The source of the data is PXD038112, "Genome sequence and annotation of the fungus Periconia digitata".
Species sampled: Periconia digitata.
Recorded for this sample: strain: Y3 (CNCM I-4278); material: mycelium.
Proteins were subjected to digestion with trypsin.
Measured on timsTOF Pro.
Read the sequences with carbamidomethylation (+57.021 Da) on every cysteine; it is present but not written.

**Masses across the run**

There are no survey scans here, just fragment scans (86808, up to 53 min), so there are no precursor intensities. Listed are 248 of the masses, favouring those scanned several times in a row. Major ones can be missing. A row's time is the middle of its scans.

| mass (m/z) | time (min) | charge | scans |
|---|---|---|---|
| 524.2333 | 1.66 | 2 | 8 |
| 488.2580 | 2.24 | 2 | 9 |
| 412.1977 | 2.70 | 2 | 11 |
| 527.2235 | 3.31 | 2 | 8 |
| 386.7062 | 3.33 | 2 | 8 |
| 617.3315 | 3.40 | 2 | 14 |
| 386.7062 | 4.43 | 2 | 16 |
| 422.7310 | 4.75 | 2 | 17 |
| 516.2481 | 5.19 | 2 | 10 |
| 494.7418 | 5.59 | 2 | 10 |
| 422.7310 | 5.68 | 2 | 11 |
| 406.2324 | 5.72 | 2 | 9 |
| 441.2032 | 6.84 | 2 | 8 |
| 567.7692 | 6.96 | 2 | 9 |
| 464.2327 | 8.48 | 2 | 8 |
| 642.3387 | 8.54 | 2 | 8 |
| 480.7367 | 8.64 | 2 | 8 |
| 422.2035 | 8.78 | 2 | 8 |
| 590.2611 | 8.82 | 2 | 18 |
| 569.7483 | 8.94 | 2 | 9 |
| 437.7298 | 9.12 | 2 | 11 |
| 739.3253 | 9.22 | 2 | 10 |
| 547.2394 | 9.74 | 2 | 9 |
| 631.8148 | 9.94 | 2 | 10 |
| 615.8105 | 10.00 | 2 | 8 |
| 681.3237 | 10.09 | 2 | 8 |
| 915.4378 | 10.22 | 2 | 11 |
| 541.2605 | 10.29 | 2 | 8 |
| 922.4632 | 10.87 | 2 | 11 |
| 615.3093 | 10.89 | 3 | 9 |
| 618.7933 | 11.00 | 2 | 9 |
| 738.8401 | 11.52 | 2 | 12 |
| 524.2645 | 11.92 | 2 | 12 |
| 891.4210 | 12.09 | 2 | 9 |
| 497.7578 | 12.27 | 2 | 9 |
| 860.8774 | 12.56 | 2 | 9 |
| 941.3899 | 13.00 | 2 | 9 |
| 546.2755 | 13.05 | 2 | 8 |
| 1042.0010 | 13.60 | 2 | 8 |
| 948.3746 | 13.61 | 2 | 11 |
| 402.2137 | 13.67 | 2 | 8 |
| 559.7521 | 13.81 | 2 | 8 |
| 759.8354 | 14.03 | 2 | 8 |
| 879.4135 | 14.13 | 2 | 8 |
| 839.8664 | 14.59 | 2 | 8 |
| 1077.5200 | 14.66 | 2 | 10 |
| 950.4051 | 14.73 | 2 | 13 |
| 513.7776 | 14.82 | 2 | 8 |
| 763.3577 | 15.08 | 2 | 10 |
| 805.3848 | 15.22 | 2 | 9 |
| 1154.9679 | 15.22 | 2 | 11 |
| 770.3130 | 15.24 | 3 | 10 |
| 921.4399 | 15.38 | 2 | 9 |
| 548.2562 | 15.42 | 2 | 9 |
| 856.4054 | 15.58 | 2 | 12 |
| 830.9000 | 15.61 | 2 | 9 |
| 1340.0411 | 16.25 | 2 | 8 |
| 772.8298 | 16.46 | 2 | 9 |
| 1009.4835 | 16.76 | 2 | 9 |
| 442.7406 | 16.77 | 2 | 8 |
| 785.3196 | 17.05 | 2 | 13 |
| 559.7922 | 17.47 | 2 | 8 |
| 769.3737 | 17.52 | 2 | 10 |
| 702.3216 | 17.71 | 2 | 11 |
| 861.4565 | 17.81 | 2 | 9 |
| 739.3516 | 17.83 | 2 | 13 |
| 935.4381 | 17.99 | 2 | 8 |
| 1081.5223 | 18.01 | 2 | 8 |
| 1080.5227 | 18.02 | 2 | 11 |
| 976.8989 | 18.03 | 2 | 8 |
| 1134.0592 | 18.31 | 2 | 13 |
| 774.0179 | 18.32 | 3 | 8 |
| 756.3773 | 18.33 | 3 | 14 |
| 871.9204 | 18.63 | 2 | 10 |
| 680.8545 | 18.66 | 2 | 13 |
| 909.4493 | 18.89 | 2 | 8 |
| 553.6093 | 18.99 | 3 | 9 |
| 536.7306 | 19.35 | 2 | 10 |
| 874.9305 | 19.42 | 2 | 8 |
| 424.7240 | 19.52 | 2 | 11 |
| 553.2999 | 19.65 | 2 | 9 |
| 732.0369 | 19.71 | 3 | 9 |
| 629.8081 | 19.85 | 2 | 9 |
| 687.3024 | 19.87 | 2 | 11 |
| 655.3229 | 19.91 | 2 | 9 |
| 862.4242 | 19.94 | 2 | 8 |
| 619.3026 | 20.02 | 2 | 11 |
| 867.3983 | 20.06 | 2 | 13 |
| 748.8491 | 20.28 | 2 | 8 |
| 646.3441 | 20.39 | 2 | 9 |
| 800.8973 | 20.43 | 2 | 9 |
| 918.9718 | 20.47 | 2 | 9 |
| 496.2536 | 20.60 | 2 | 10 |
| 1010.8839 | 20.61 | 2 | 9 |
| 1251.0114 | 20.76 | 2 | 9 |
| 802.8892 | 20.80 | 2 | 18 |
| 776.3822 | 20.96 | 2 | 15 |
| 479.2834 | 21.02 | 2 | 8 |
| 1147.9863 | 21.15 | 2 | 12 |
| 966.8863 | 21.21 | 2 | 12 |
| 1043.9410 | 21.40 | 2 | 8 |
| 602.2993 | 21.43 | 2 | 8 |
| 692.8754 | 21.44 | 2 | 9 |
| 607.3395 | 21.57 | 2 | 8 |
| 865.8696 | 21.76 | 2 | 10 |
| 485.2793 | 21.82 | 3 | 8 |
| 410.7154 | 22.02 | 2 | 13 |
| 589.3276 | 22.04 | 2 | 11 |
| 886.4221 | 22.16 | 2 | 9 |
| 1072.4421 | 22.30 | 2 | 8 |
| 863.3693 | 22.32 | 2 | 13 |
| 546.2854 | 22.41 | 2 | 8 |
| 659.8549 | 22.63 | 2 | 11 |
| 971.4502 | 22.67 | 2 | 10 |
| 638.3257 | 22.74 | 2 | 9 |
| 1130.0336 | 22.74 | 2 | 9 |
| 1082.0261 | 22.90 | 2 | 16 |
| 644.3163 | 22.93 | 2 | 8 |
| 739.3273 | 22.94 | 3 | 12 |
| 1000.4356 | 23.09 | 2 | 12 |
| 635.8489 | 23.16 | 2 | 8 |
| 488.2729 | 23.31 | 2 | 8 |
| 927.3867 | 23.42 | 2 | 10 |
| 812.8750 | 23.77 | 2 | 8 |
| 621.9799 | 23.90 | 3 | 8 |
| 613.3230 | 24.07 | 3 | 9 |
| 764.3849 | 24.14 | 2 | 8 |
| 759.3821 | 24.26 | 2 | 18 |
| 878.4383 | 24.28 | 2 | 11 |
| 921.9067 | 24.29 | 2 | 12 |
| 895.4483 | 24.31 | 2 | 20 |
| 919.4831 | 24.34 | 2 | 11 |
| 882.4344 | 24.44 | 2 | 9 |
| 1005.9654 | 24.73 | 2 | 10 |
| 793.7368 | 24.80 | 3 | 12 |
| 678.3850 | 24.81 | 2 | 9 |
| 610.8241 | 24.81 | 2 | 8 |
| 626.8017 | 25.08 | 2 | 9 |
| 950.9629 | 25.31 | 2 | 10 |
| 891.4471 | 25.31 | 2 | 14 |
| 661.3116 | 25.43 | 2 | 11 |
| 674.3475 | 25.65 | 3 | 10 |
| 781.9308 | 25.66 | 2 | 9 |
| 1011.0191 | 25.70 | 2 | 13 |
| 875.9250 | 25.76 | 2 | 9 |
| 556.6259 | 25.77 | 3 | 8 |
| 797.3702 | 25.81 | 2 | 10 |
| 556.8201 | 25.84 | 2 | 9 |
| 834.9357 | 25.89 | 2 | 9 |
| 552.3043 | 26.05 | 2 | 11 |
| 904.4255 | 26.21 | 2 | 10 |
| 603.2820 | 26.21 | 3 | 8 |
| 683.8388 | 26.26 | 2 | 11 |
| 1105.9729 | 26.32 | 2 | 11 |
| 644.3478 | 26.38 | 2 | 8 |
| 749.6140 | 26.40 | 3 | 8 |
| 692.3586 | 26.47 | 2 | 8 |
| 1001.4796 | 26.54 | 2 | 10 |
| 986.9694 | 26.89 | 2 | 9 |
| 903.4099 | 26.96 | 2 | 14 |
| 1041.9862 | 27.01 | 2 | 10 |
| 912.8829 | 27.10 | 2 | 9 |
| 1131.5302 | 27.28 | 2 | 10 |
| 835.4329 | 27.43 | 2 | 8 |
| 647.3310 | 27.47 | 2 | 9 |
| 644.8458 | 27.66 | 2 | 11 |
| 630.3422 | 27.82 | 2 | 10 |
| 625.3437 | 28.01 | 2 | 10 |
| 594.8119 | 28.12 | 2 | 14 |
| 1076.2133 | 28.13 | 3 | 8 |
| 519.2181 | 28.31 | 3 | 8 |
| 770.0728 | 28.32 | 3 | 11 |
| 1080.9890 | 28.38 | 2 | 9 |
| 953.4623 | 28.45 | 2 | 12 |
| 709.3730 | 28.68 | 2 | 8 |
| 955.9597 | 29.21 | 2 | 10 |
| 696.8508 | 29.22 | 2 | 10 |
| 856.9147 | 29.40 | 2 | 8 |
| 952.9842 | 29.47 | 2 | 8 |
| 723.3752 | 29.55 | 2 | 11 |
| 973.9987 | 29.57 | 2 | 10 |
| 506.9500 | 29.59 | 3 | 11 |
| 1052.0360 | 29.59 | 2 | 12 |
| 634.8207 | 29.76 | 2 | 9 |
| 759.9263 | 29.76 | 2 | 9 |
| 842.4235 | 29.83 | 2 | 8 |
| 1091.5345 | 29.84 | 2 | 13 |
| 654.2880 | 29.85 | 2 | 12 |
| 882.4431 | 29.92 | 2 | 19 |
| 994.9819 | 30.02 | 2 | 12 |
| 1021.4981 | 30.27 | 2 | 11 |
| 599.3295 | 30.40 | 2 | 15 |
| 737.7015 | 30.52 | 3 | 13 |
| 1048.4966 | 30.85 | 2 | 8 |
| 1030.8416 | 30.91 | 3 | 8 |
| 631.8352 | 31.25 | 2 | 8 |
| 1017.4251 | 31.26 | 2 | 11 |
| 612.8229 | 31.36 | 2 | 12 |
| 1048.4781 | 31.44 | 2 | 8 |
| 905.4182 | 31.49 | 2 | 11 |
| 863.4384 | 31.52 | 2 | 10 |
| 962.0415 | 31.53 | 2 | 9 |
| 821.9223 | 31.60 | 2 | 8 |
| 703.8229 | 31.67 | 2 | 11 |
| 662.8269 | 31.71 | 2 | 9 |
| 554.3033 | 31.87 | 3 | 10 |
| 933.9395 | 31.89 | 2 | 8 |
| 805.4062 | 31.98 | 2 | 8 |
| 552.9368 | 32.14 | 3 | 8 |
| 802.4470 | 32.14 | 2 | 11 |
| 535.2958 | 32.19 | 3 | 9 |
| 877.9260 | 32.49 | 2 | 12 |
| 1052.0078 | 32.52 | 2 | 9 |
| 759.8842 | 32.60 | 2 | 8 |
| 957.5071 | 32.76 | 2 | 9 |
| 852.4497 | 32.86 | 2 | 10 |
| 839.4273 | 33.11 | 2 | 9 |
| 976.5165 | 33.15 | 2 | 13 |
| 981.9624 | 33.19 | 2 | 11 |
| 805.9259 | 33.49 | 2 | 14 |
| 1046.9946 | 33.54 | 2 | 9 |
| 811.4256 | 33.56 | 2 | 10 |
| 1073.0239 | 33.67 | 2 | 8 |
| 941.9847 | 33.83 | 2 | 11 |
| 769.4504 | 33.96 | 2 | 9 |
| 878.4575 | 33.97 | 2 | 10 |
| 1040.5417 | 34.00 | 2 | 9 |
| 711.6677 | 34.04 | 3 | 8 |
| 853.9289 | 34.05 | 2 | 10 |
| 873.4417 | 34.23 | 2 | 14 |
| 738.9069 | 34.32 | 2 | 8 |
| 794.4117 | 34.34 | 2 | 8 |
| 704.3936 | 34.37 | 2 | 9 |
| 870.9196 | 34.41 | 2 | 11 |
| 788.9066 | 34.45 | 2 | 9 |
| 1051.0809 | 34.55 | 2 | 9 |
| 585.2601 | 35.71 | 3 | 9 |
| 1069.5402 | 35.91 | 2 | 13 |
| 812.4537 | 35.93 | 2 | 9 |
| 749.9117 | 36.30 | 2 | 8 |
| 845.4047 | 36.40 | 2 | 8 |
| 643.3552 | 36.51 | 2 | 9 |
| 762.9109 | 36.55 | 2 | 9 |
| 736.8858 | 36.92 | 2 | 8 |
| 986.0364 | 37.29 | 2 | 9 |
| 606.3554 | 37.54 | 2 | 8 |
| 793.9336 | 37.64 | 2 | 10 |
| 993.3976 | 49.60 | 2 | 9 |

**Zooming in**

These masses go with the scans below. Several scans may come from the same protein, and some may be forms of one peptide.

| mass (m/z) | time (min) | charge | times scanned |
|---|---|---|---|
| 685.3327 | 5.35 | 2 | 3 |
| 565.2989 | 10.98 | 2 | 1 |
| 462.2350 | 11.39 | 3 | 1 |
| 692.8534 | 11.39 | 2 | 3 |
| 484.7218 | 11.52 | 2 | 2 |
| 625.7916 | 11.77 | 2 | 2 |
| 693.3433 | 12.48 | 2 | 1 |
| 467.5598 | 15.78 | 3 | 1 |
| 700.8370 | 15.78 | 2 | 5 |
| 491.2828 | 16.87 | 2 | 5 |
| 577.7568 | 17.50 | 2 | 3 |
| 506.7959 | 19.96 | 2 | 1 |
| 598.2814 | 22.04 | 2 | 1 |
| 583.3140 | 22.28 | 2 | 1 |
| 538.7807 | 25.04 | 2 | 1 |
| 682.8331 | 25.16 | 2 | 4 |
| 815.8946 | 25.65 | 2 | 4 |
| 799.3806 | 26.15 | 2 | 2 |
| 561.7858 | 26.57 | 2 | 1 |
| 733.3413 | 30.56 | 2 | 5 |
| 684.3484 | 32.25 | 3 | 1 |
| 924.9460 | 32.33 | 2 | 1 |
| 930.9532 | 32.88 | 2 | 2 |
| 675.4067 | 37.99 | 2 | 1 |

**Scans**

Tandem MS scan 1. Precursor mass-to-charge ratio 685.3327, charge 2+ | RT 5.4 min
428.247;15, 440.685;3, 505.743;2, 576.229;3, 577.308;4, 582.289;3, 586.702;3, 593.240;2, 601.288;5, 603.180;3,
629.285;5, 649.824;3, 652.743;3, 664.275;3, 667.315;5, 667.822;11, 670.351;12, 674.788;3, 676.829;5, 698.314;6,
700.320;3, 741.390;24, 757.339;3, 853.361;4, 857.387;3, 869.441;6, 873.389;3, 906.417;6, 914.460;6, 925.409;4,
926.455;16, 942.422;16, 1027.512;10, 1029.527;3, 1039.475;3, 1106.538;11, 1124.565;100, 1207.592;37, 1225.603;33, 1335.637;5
Candidate: GSTPTGQAGNAPPSK [very strong]
Peaks accounted for: 428.247 -> y(4), 505.743 -> y(11)-NH3²⁺, 601.288 -> a(7), 629.285 -> b(7), 670.351 -> y(7), 676.829 -> precursor-NH3²⁺, 700.320 -> b(8), 741.390 -> y(8), 757.339 -> b(9), 869.441 -> y(9), 925.409 -> b(11)-NH3, 926.455 -> y(10), 942.422 -> b(11), 1027.512 -> y(11), 1039.475 -> b(12), 1106.538 -> y(12)-H2O, 1124.565 -> y(12), 1207.592 -> y(13)-H2O, 1225.603 -> y(13)

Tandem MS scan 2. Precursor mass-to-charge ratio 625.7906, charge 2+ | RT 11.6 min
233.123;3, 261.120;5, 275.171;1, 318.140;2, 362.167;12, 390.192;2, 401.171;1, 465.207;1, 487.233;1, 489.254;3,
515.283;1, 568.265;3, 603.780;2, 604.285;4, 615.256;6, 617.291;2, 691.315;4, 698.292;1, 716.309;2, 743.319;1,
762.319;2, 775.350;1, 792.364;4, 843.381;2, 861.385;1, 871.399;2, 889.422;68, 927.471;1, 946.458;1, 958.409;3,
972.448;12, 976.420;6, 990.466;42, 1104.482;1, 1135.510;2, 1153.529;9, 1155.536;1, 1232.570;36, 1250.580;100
Candidate: PYTPTSDVDQK [very strong]
Peaks accounted for: 233.123 -> a(2), 261.120 -> b(2), 275.171 -> y(2), 362.167 -> b(3), 390.192 -> y(3), 487.233 -> y(9)-NH3²⁺, 489.254 -> y(4), 568.265 -> y(10)-H2O²⁺, 604.285 -> y(5), 615.256 -> int. PTSDVD, 617.291 -> precursor-NH3²⁺, 691.315 -> y(6), 762.319 -> b(7), 775.350 -> y(7)-NH3, 792.364 -> y(7), 843.381 -> b(8)-H2O, 861.385 -> b(8), 871.399 -> y(8)-H2O, 889.422 -> y(8), 958.409 -> b(9)-H2O, 972.448 -> y(9)-H2O, 976.420 -> b(9), 990.466 -> y(9), 1104.482 -> b(10), 1135.510 -> y(10)-H2O, 1153.529 -> y(10), 1250.580 -> precursor

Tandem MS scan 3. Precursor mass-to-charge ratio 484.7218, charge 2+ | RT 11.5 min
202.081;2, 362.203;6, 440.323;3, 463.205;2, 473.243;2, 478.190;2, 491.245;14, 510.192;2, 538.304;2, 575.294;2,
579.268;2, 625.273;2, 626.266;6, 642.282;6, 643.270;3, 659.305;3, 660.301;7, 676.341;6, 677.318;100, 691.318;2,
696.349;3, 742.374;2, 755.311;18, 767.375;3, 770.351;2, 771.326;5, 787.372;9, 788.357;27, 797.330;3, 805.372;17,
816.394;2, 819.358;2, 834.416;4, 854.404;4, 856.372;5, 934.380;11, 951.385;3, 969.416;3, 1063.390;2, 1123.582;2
Candidate: YQWETNK [strong]
Peaks accounted for: 362.203 -> y(3), 473.243 -> y(4)-H2O, 491.245 -> y(4), 659.305 -> y(5)-H2O, 660.301 -> y(5)-NH3, 677.318 -> y(5), 787.372 -> y(6)-H2O, 788.357 -> y(6)-NH3, 805.372 -> y(6)

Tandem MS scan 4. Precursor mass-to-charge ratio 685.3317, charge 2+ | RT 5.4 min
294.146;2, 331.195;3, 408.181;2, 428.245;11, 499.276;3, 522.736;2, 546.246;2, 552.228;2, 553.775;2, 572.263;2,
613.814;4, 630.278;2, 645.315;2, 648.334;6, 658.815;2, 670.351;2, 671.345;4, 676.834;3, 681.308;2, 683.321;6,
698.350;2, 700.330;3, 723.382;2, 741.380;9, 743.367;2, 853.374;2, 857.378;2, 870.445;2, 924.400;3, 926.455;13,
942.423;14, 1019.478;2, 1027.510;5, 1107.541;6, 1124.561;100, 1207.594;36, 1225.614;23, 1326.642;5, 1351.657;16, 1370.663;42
Same precursor as scan 1 and at about the same time. Shared peaks include that scan's b(11), y(4), y(7), y(8), y(10), y(11), y(12) and y(13).
Candidate: GSTPTGQAGNAPPSK [very strong]
Peaks accounted for: 331.195 -> y(3), 428.245 -> y(4), 499.276 -> y(5), 553.775 -> y(12)-H2O²⁺, 670.351 -> y(7), 676.834 -> precursor-NH3²⁺, 700.330 -> b(8), 723.382 -> y(8)-H2O, 741.380 -> y(8), 853.374 -> b(10)-H2O, 924.400 -> b(11)-H2O, 926.455 -> y(10), 942.423 -> b(11), 1027.510 -> y(11), 1107.541 -> y(12)-NH3, 1124.561 -> y(12), 1207.594 -> y(13)-H2O, 1225.614 -> y(13)

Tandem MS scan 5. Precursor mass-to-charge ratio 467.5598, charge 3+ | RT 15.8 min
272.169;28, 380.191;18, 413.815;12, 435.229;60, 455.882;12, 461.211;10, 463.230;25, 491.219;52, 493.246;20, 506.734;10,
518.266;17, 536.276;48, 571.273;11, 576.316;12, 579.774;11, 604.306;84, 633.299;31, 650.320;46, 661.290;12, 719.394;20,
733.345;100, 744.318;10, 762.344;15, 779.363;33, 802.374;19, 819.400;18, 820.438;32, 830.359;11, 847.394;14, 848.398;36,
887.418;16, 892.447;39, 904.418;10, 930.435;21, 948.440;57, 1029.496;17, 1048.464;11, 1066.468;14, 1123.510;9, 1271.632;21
Candidate: ELEHLENTYPR [very strong]
Peaks accounted for: 272.169 -> y(2), 380.191 -> int. LEH, 435.229 -> y(3), 491.219 -> b(4)-H2O, 506.734 -> y(8)-NH3²⁺, 518.266 -> y(4)-H2O, 536.276 -> y(4), 571.273 -> y(9)-NH3²⁺, 579.774 -> y(9)²⁺, 604.306 -> b(5)-H2O, 633.299 -> y(5)-NH3, 650.320 -> y(5), 733.345 -> b(6)-H2O, 762.344 -> y(6)-NH3, 779.363 -> y(6), 847.394 -> b(7)-H2O, 892.447 -> y(7), 948.440 -> b(8)-H2O, 1029.496 -> y(8), 1271.632 -> y(10)

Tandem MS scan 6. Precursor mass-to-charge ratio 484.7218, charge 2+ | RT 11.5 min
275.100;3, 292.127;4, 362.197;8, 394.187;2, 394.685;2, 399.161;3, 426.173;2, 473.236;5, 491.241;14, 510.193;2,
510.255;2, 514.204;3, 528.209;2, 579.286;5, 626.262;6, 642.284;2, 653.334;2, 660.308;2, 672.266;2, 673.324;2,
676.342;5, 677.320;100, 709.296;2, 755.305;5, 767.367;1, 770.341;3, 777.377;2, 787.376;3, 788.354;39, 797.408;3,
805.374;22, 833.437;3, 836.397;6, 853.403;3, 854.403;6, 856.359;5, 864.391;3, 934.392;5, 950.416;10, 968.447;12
The same precursor as scan 3 and at about the same time. Recurring here: that scan's y(3), y(4), y(5) and y(6).
Candidate: YQWETNK [strong]
Peaks accounted for: 275.100 -> b(2)-NH3, 292.127 -> b(2), 362.197 -> y(3), 394.187 -> y(6)-H2O²⁺, 394.685 -> y(6)-NH3²⁺, 473.236 -> y(4)-H2O, 491.241 -> y(4), 677.320 -> y(5), 787.376 -> y(6)-H2O, 788.354 -> y(6)-NH3, 805.374 -> y(6)

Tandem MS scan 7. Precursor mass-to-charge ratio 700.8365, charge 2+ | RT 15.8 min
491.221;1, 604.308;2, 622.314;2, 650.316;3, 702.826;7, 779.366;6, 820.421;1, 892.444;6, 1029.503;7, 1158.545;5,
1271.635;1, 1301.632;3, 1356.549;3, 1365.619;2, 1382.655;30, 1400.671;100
Same neutral mass as scan 5, in a different charge state and at about the same time. Shared peaks include scan 5's y(5), y(6), y(7), y(8) and y(10).
Candidate: ELEHLENTYPR [very strong]
Peaks accounted for: 491.221 -> b(4)-H2O, 604.308 -> b(5)-H2O, 622.314 -> b(5), 650.316 -> y(5), 779.366 -> y(6), 892.444 -> y(7), 1029.503 -> y(8), 1158.545 -> y(9), 1271.635 -> y(10), 1400.671 -> precursor

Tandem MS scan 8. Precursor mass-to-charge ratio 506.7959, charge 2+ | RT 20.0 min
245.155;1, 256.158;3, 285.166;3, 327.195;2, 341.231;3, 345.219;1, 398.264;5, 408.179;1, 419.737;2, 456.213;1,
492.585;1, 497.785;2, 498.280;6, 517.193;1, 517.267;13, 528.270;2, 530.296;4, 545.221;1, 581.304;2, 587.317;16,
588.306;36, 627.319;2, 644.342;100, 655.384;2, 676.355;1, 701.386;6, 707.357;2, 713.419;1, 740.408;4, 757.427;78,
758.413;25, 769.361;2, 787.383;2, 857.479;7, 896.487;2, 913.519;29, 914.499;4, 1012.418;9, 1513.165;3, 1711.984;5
Candidate: VGVLGGGQLGR [very strong]
Peaks accounted for: 256.158 -> b(3), 345.219 -> y(3), 497.785 -> precursor-H2O²⁺, 498.280 -> precursor-NH3²⁺, 530.296 -> y(5), 587.317 -> y(6), 627.319 -> y(7)-NH3, 644.342 -> y(7), 740.408 -> y(8)-NH3, 757.427 -> y(8), 896.487 -> y(10)-NH3, 913.519 -> y(10)

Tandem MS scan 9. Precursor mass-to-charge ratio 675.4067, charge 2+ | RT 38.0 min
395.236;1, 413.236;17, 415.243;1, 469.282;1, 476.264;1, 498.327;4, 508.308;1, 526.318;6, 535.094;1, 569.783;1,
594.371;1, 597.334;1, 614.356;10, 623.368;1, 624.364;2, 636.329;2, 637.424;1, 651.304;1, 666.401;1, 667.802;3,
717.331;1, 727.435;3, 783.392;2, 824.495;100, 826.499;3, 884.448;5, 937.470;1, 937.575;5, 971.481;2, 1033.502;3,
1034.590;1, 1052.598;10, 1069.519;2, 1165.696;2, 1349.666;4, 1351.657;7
Candidate: AILDIPIPASALR [very strong]
Peaks accounted for: 413.236 -> b(4), 498.327 -> a(5), 508.308 -> b(5)-H2O, 526.318 -> b(5), 597.334 -> y(6)-NH3, 614.356 -> y(6), 623.368 -> b(6), 666.401 -> precursor-H2O²⁺, 727.435 -> y(7), 824.495 -> y(8), 937.575 -> y(9), 1034.590 -> y(10)-H2O, 1052.598 -> y(10)

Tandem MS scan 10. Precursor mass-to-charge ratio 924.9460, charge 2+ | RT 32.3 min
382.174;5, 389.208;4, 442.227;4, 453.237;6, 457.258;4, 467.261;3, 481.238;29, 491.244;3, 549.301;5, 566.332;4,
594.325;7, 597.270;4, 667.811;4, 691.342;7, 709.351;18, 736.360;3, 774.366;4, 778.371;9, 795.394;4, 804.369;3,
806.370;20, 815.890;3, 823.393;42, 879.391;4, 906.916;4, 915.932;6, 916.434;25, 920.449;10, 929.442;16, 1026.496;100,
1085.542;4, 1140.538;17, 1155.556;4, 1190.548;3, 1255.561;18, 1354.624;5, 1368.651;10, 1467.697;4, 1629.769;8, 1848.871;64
Candidate: AFYVLDNPPEQWQGGK [very strong]
Peaks accounted for: 382.174 -> b(3), 389.208 -> y(4), 442.227 -> int. VLDN, 481.238 -> b(4), 491.244 -> int. YVLD, 566.332 -> a(5), 594.325 -> b(5), 691.342 -> b(6)-H2O, 709.351 -> b(6), 795.394 -> a(7), 806.370 -> b(7)-NH3, 815.890 -> y(14)²⁺, 823.393 -> b(7), 915.932 -> precursor-H2O²⁺, 916.434 -> precursor-NH3²⁺, 920.449 -> b(8), 929.442 -> y(8), 1026.496 -> y(9), 1140.538 -> y(10), 1255.561 -> y(11), 1368.651 -> y(12), 1467.697 -> y(13), 1848.871 -> precursor

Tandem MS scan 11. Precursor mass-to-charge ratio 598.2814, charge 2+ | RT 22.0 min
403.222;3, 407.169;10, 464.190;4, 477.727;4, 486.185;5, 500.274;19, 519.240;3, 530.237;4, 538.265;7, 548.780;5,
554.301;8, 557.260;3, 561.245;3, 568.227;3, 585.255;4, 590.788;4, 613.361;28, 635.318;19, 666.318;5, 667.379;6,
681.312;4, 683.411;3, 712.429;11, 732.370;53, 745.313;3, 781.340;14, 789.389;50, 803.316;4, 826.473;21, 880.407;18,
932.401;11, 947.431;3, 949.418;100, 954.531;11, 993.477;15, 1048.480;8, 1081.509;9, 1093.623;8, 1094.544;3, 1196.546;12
Candidate: FVCGPPPMYK [very strong]
Peaks accounted for: 407.169 -> b(3), 464.190 -> b(4), 538.265 -> y(4), 561.245 -> b(5), 635.318 -> y(5), 732.370 -> y(6), 789.389 -> y(7), 932.401 -> y(8)-NH3, 949.418 -> y(8), 1048.480 -> y(9)

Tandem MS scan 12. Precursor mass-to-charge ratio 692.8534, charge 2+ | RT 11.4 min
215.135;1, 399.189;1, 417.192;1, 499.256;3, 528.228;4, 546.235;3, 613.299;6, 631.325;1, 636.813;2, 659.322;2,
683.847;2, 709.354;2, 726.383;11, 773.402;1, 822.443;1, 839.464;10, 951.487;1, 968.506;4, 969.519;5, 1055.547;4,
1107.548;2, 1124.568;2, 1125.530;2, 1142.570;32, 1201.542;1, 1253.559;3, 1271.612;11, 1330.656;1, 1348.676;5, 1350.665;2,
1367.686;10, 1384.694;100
Candidate: LESSEIINHNTK [very strong]
Peaks accounted for: 215.135 -> a(2), 417.192 -> b(4), 499.256 -> y(4), 528.228 -> b(5)-H2O, 546.235 -> b(5), 613.299 -> y(5), 631.325 -> a(6), 659.322 -> b(6), 683.847 -> precursor-H2O²⁺, 709.354 -> y(6)-NH3, 726.383 -> y(6), 822.443 -> y(7)-NH3, 839.464 -> y(7), 951.487 -> y(8)-NH3, 968.506 -> y(8), 1055.547 -> y(9), 1124.568 -> y(10)-H2O, 1142.570 -> y(10), 1271.612 -> y(11), 1384.694 -> precursor

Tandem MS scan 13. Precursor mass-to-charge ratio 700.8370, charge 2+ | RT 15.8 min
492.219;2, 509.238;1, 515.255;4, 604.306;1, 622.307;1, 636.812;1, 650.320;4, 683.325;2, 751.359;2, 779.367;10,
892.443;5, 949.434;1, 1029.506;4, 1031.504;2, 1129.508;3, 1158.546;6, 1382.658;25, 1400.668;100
Same precursor as scan 7 and at about the same time. The peaks in common include scan 7's b(5), y(5), y(6), y(7), y(8) and y(9).
Candidate: ELEHLENTYPR [very strong]
Peaks accounted for: 509.238 -> b(4), 515.255 -> y(8)²⁺, 604.306 -> b(5)-H2O, 622.307 -> b(5), 650.320 -> y(5), 751.359 -> b(6), 779.367 -> y(6), 892.443 -> y(7), 1029.506 -> y(8), 1129.508 -> b(9), 1158.546 -> y(9), 1400.668 -> precursor

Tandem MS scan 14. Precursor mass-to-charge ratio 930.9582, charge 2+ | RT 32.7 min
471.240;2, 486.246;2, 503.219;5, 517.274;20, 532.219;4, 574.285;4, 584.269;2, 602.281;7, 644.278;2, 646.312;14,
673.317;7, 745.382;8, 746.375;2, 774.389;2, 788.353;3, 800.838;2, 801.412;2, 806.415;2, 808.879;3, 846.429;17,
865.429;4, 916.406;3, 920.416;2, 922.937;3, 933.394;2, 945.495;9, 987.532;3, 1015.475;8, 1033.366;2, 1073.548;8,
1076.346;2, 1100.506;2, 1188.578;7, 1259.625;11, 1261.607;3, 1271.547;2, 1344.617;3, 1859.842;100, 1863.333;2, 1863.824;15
Candidate: MLEEVADQVTVEPSWK [very strong]
Peaks accounted for: 471.240 -> int. LEEV, 503.219 -> b(4), 517.274 -> y(4), 574.285 -> a(5), 584.269 -> b(5)-H2O, 602.281 -> b(5), 646.312 -> y(5), 673.317 -> b(6), 745.382 -> y(6), 788.353 -> b(7), 808.879 -> y(14)²⁺, 846.429 -> y(7), 865.429 -> y(15)²⁺, 916.406 -> b(8), 945.495 -> y(8), 1015.475 -> b(9), 1073.548 -> y(9), 1188.578 -> y(10), 1259.625 -> y(11), 1344.617 -> b(12)

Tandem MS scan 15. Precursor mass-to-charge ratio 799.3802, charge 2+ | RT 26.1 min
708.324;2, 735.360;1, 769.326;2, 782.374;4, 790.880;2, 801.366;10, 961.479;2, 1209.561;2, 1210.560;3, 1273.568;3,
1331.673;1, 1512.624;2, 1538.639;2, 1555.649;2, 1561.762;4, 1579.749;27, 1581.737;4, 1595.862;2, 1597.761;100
Candidate: EHGVDVAESLDLEGK [weak]
Peaks accounted for: 708.324 -> b(7), 790.880 -> precursor-NH3²⁺, 961.479 -> y(9), 1331.673 -> y(13), 1597.761 -> precursor

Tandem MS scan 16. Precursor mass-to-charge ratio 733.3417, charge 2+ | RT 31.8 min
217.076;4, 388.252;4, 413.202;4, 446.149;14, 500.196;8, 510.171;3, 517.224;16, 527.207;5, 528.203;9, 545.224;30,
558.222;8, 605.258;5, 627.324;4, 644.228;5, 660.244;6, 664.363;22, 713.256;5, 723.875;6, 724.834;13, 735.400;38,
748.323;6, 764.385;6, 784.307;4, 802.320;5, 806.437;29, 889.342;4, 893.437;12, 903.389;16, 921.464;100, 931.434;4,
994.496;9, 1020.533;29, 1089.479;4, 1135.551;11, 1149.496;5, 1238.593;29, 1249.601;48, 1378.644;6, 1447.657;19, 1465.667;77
Candidate: SENDVDAAFEALGK [very strong]
Peaks accounted for: 388.252 -> y(4), 446.149 -> b(4), 527.207 -> b(5)-H2O, 660.244 -> b(6), 664.363 -> y(6), 724.834 -> precursor-NH3²⁺, 735.400 -> y(7), 784.307 -> b(8)-H2O, 802.320 -> b(8), 806.437 -> y(8), 921.464 -> y(9), 1020.533 -> y(10), 1135.551 -> y(11), 1249.601 -> y(12), 1378.644 -> y(13), 1465.667 -> precursor

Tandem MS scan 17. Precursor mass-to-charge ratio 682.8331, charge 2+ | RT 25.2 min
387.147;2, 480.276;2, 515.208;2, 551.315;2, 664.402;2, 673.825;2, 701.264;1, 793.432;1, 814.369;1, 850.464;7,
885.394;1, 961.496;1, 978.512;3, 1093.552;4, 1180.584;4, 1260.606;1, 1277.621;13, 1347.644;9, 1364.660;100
Candidate: SPSDQGELAGYLK [very strong]
Peaks accounted for: 387.147 -> b(4), 480.276 -> y(4), 515.208 -> b(5), 551.315 -> y(5), 664.402 -> y(6), 673.825 -> precursor-H2O²⁺, 701.264 -> b(7), 793.432 -> y(7), 814.369 -> b(8), 850.464 -> y(8), 885.394 -> b(9), 961.496 -> y(9)-NH3, 978.512 -> y(9), 1093.552 -> y(10), 1180.584 -> y(11), 1260.606 -> y(12)-NH3, 1277.621 -> y(12), 1364.660 -> precursor

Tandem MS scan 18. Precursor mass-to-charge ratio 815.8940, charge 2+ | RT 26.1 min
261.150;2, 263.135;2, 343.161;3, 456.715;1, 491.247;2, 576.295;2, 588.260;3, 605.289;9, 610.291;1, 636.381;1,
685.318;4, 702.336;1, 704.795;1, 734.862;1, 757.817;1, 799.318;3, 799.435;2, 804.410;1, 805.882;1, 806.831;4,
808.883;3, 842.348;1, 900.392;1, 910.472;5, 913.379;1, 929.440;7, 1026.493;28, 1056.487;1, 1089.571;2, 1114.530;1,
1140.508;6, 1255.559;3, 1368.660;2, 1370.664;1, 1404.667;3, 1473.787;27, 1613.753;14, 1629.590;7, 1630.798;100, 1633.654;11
Relative to scan 10, this peptide measures about 218.10 Da lighter. The peaks in common include that scan's y(8), y(9), y(11) and y(12). Shifted by that mass: that scan's b(4) to 263.135 (b(2) here), b(6) to 491.247 (b(4) here), b(7) to 605.289 (b(5) here), b(8) to 702.336 (b(6) here).
Candidate: YVLDNPPEQWQGGK [very strong]
Peaks accounted for: 261.150 -> y(3), 263.135 -> b(2), 343.161 -> int. LDN, 456.715 -> y(8)-NH3²⁺, 491.247 -> b(4), 588.260 -> b(5)-NH3, 605.289 -> b(5), 685.318 -> b(6)-NH3, 702.336 -> b(6), 929.440 -> y(8), 1026.493 -> y(9), 1056.487 -> b(9), 1255.559 -> y(11), 1368.660 -> y(12)

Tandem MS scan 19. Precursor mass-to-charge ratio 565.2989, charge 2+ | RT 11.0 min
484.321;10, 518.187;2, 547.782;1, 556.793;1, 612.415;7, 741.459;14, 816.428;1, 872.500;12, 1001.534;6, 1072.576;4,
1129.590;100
Candidate: GAEMEKPVIR [very strong]
Peaks accounted for: 484.321 -> y(4), 518.187 -> b(5), 556.793 -> precursor-NH3²⁺, 612.415 -> y(5), 741.459 -> y(6), 872.500 -> y(7), 1001.534 -> y(8), 1072.576 -> y(9), 1129.590 -> precursor

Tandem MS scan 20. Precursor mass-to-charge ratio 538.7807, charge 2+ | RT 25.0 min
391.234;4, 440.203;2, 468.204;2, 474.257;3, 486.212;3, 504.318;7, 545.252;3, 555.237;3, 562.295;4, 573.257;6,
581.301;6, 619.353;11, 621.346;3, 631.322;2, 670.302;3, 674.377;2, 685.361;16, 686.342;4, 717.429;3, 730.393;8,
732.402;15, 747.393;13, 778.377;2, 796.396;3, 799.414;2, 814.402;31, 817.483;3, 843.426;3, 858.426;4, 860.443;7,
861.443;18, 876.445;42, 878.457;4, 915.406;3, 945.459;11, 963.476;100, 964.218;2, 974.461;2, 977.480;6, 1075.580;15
Candidate: ISEQDILMK [very strong]
Peaks accounted for: 391.234 -> y(3), 440.203 -> b(4)-H2O, 504.318 -> y(4), 545.252 -> a(5), 555.237 -> b(5)-H2O, 573.257 -> b(5), 619.353 -> y(5), 686.342 -> b(6), 747.393 -> y(6), 799.414 -> b(7), 858.426 -> y(7)-H2O, 876.445 -> y(7), 945.459 -> y(8)-H2O, 963.476 -> y(8)

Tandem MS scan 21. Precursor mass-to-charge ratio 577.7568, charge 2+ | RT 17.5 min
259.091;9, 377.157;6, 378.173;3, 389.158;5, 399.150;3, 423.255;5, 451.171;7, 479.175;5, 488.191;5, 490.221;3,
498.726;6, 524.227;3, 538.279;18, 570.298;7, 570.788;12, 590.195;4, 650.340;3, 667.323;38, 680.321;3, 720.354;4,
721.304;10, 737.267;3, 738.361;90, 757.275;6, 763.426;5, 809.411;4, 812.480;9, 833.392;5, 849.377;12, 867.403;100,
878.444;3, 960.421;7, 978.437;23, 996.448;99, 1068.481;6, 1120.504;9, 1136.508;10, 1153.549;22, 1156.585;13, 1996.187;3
Candidate: unknown

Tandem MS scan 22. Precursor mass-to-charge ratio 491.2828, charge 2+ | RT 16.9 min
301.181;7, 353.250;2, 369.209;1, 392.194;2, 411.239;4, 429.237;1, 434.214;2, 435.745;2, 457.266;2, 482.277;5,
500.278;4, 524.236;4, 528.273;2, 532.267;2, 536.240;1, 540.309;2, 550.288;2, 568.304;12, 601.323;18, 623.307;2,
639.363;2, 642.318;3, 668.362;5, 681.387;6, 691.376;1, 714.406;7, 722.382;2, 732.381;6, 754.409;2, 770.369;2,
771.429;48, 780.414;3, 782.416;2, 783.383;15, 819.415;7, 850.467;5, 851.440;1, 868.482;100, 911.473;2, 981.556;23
Candidate: IPGLTAQPGK [very strong]
Peaks accounted for: 301.181 -> y(3), 369.209 -> int. PGLT, 429.237 -> y(4), 482.277 -> precursor-H2O²⁺, 500.278 -> y(5), 568.304 -> int. PGLTAQ, 601.323 -> y(6), 681.387 -> b(7), 714.406 -> y(7), 754.409 -> y(8)-NH3, 771.429 -> y(8), 850.467 -> y(9)-H2O, 868.482 -> y(9)

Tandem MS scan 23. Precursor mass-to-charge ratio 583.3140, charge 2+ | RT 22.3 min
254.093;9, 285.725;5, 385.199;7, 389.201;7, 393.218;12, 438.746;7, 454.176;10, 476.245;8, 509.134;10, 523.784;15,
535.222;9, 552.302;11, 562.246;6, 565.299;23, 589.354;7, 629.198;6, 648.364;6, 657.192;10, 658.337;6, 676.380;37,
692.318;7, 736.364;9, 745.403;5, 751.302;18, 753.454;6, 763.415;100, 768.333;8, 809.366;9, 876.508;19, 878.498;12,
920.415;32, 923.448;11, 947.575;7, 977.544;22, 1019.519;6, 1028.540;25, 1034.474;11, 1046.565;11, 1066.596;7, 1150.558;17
Candidate: TSTISSVLETK [very strong]
Peaks accounted for: 385.199 -> b(4)-H2O, 389.201 -> int. STIS, 438.746 -> y(8)²⁺, 523.784 -> y(10)-H2O²⁺, 589.354 -> y(5), 658.337 -> b(7)-H2O, 676.380 -> y(6), 745.403 -> y(7)-H2O, 763.415 -> y(7), 876.508 -> y(8), 977.544 -> y(9), 1019.519 -> b(10), 1046.565 -> y(10)-H2O

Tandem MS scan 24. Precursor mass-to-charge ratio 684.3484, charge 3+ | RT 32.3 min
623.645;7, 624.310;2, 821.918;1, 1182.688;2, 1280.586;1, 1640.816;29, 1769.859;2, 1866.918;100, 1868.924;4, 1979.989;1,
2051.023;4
Candidate: ALPEPDMDSGLHVASAVITK [strong]
Peaks accounted for: 1182.688 -> y(12), 1640.816 -> y(16), 1769.859 -> y(17), 1866.918 -> y(18), 1979.989 -> y(19), 2051.023 -> precursor

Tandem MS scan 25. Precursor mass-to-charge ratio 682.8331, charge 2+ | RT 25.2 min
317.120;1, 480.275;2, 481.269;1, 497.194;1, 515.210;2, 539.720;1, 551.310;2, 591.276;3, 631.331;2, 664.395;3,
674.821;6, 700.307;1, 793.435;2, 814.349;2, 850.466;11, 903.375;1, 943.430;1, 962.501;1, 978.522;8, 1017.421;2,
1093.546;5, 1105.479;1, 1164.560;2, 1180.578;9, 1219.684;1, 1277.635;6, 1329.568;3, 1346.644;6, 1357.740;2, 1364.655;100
Same precursor as scan 17 and at about the same time. Recurring here: scan 17's y(5), y(6), y(7), y(8), y(9), y(10), y(11) and y(12).
Candidate: SPSDQGELAGYLK [very strong]
Peaks accounted for: 480.275 -> y(4), 497.194 -> b(5)-H2O, 515.210 -> b(5), 551.310 -> y(5), 664.395 -> y(6), 793.435 -> y(7), 814.349 -> b(8), 850.466 -> y(8), 978.522 -> y(9), 1093.546 -> y(10), 1105.479 -> b(11), 1180.578 -> y(11), 1277.635 -> y(12), 1364.655 -> precursor

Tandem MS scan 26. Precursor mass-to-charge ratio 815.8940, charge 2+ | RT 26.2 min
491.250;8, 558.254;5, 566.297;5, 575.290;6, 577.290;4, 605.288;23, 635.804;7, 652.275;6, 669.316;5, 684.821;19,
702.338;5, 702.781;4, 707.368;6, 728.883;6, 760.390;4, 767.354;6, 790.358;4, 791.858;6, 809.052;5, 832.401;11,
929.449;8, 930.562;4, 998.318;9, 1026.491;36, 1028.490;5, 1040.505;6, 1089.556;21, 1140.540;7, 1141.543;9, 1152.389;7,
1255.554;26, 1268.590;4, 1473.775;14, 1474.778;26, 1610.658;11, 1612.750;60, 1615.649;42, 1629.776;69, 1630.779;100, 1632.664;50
Same precursor as scan 18 and at about the same time. The peaks in common include scan 18's b(4), b(5), b(6), y(8), y(9) and y(11).
Candidate: YVLDNPPEQWQGGK [very strong]
Peaks accounted for: 491.250 -> b(4), 558.254 -> y(5)-NH3, 575.290 -> y(5), 577.290 -> a(5), 605.288 -> b(5), 684.821 -> y(12)²⁺, 702.338 -> b(6), 832.401 -> y(7), 929.449 -> y(8), 1026.491 -> y(9), 1140.540 -> y(10), 1141.543 -> y(10) M+1, 1255.554 -> y(11), 1630.779 -> precursor

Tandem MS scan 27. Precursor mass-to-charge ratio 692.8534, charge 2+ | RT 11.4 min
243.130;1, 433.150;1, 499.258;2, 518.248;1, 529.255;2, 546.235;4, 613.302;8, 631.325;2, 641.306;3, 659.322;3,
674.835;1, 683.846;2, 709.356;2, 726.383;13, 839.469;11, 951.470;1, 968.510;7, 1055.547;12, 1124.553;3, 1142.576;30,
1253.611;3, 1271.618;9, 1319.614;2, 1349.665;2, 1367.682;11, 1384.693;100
Same precursor as scan 12 and at about the same time. The peaks in common include that scan's y(4), y(5), y(6), y(7), y(8), y(9), y(10) and y(11).
Candidate: LESSEIINHNTK [very strong]
Peaks accounted for: 243.130 -> b(2), 499.258 -> y(4), 546.235 -> b(5), 613.302 -> y(5), 631.325 -> a(6), 641.306 -> b(6)-H2O, 659.322 -> b(6), 683.846 -> precursor-H2O²⁺, 709.356 -> y(6)-NH3, 726.383 -> y(6), 839.469 -> y(7), 968.510 -> y(8), 1055.547 -> y(9), 1124.553 -> y(10)-H2O, 1142.576 -> y(10), 1253.611 -> y(11)-H2O, 1271.618 -> y(11), 1384.693 -> precursor

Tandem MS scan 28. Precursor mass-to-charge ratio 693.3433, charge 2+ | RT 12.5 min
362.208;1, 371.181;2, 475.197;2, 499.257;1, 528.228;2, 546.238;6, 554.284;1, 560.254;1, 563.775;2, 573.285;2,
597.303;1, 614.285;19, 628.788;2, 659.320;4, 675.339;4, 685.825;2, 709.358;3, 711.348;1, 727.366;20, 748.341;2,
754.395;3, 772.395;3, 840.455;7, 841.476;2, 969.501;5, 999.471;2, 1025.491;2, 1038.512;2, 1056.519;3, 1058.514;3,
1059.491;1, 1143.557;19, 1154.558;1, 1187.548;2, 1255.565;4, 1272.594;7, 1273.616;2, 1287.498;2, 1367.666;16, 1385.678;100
Compared with scan 12, the neutral mass is about 0.98 Da heavier. Shared peaks include that scan's b(5), b(6) and y(4). Moved by the same mass: that scan's y(5) to 614.285, y(6) to 727.366, y(7) to 840.455, y(8) to 969.501, y(9) to 1056.519.
Candidate: LESSEIIN[+0.9840]HNTK [very strong]
Peaks accounted for: 362.208 -> y(3), 499.257 -> y(4), 528.228 -> b(5)-H2O, 546.238 -> b(5), 563.775 -> y(10)-NH3²⁺, 614.285 -> y(5), 659.320 -> b(6), 709.358 -> y(6)-H2O, 727.366 -> y(6), 754.395 -> b(7)-H2O, 772.395 -> b(7), 840.455 -> y(7), 969.501 -> y(8), 1038.512 -> y(9)-H2O, 1056.519 -> y(9), 1143.557 -> y(10), 1255.565 -> y(11)-NH3, 1272.594 -> y(11), 1385.678 -> precursor

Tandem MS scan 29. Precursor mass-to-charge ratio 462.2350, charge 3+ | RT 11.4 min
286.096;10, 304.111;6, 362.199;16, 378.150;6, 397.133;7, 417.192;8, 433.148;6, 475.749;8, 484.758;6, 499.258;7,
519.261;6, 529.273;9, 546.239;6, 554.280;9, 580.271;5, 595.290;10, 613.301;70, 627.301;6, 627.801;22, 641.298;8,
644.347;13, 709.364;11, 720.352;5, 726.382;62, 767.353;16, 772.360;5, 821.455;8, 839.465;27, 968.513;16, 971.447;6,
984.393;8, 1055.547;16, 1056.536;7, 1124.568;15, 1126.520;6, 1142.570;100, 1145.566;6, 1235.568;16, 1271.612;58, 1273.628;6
Same neutral mass as scan 12, in a different charge state and at about the same time. The peaks in common include scan 12's y(4), y(5), y(6), y(7), y(8), y(9), y(10) and y(11).
Candidate: LESSEIINHNTK [very strong]
Peaks accounted for: 304.111 -> int. ESS, 362.199 -> y(3), 417.192 -> b(4), 475.749 -> y(8)-H2O²⁺, 484.758 -> y(8)²⁺, 499.258 -> y(4), 546.239 -> b(5), 595.290 -> y(5)-H2O, 613.301 -> y(5), 627.301 -> y(11)-H2O²⁺, 627.801 -> y(11)-NH3²⁺, 709.364 -> y(6)-NH3, 726.382 -> y(6), 821.455 -> y(7)-H2O, 839.465 -> y(7), 968.513 -> y(8), 1055.547 -> y(9), 1124.568 -> y(10)-H2O, 1142.570 -> y(10), 1271.612 -> y(11)

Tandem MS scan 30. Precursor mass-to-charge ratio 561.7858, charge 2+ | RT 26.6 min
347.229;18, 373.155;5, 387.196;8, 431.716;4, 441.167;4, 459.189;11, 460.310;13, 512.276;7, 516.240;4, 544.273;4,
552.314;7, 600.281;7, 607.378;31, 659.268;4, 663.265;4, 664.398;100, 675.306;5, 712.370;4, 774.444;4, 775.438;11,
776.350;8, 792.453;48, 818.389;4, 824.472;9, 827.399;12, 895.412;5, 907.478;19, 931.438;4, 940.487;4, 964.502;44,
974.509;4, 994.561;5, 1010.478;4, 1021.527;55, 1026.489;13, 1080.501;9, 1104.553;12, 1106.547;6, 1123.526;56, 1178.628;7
Candidate: TGGDQGFLSLK [very strong]
Peaks accounted for: 347.229 -> y(3), 441.167 -> b(5)-H2O, 459.189 -> b(5), 460.310 -> y(4), 607.378 -> y(5), 663.265 -> b(7), 664.398 -> y(6), 774.444 -> y(7)-H2O, 775.438 -> y(7)-NH3, 776.350 -> b(8), 792.453 -> y(7), 907.478 -> y(8), 964.502 -> y(9), 1021.527 -> y(10)

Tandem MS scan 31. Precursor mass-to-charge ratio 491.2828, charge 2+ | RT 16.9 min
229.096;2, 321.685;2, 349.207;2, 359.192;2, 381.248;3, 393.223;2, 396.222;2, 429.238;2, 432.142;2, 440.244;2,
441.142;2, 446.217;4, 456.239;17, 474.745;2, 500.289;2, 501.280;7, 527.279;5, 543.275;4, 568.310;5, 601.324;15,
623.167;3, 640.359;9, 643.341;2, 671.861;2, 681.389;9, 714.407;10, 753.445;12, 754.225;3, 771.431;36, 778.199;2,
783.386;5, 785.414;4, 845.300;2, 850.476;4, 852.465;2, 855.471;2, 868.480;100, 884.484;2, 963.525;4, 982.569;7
The same precursor as scan 22 and at about the same time. Recurring here: scan 22's b(7), y(4), y(6), y(7), y(8) and y(9).
Candidate: IPGLTAQPGK [very strong]
Peaks accounted for: 381.248 -> b(4), 429.238 -> y(4), 440.244 -> int. PGLTA, 601.324 -> y(6), 681.389 -> b(7), 714.407 -> y(7), 771.431 -> y(8), 850.476 -> y(9)-H2O, 868.480 -> y(9)

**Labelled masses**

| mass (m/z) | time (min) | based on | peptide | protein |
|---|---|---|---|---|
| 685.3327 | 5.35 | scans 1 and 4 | GSTPTGQAGNAPPSK | NADH-cytochrome b5 reductase (A0A9W4UMU0) |
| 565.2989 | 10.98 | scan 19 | GAEMEKPVIR | NADH-cytochrome b5 reductase (A0A9W4UMU0) |
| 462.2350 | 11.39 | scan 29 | LESSEIINHNTK | NADH-cytochrome b5 reductase (A0A9W4UMU0) |
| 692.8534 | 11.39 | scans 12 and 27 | LESSEIINHNTK | NADH-cytochrome b5 reductase (A0A9W4UMU0) |
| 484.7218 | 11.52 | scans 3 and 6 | YQWETNK | NADH-cytochrome b5 reductase (A0A9W4UMU0) |
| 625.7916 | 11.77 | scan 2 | PYTPTSDVDQK | NADH-cytochrome b5 reductase (A0A9W4UMU0) |
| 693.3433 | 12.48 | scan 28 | LESSEIIN[+0.9840]HNTK | NADH-cytochrome b5 reductase (A0A9W4UMU0) |
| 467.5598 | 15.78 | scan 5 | ELEHLENTYPR | NADH-cytochrome b5 reductase (A0A9W4UMU0) |
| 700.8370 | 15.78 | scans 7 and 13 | ELEHLENTYPR | NADH-cytochrome b5 reductase (A0A9W4UMU0) |
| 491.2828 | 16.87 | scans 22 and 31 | IPGLTAQPGK | NADH-cytochrome b5 reductase (A0A9W4UMU0) |
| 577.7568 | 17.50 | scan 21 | no label | - |
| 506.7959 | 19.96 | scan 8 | VGVLGGGQLGR | Phosphoribosylaminoimidazole carboxylase (A0A9W4UF57) |
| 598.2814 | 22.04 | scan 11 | FVCGPPPMYK | NADH-cytochrome b5 reductase (A0A9W4UMU0) |
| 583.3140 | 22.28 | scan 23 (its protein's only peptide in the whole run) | TSTISSVLETK | Ysc84 actin-binding domain-containing protein (A0A9W4URH1) (rests on one peptide) |
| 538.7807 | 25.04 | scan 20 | ISEQDILMK | NADH-cytochrome b5 reductase (A0A9W4UMU0) |
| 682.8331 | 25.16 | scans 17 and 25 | SPSDQGELAGYLK | NADH-cytochrome b5 reductase (A0A9W4UMU0) |
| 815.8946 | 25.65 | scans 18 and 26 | YVLDNPPEQWQGGK | NADH-cytochrome b5 reductase (A0A9W4UMU0) |
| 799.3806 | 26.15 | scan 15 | EHGVDVAESLDLEGK (uncertain) | Phosphoribosylaminoimidazole carboxylase (A0A9W4UF57), if the peptide is right |
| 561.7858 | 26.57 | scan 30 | TGGDQGFLSLK | NADH-cytochrome b5 reductase (A0A9W4UMU0) |
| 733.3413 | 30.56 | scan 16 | SENDVDAAFEALGK | Phosphoribosylaminoimidazole carboxylase (A0A9W4UF57) |
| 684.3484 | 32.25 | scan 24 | ALPEPDMDSGLHVASAVITK | NADH-cytochrome b5 reductase (A0A9W4UMU0) |
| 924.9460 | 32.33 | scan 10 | AFYVLDNPPEQWQGGK | NADH-cytochrome b5 reductase (A0A9W4UMU0) |
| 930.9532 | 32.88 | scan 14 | MLEEVADQVTVEPSWK | Phosphoribosylaminoimidazole carboxylase (A0A9W4UF57) |
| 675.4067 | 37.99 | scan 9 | AILDIPIPASALR | Phosphoribosylaminoimidazole carboxylase (A0A9W4UF57) |

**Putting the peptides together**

- Scans 1, 2, 3, 4, 5, 6, 7, 10, 11, 12, 13, 17, 18, 19, 20, 22, 24, 25, 26, 27, 28, 29, 30 and 31: 14 peptides of NADH-cytochrome b5 reductase (PDIGIT_LOCUS12754, A0A9W4UMU0). These scans cover residues 52-66, 71-80, 84-106, 111-130, 133-153, 190-196, 236-244, 246-256, 260-275, 299-308 and 316-328 of its 340 residues.
- Scans 8, 9, 14 and 16: 4 peptides of Phosphoribosylaminoimidazole carboxylase (PDIGIT_LOCUS7645, A0A9W4UF57). These scans cover residues 7-17, 81-96, 162-175 and 294-306 of its 571 residues. Scan 15 may belong here too.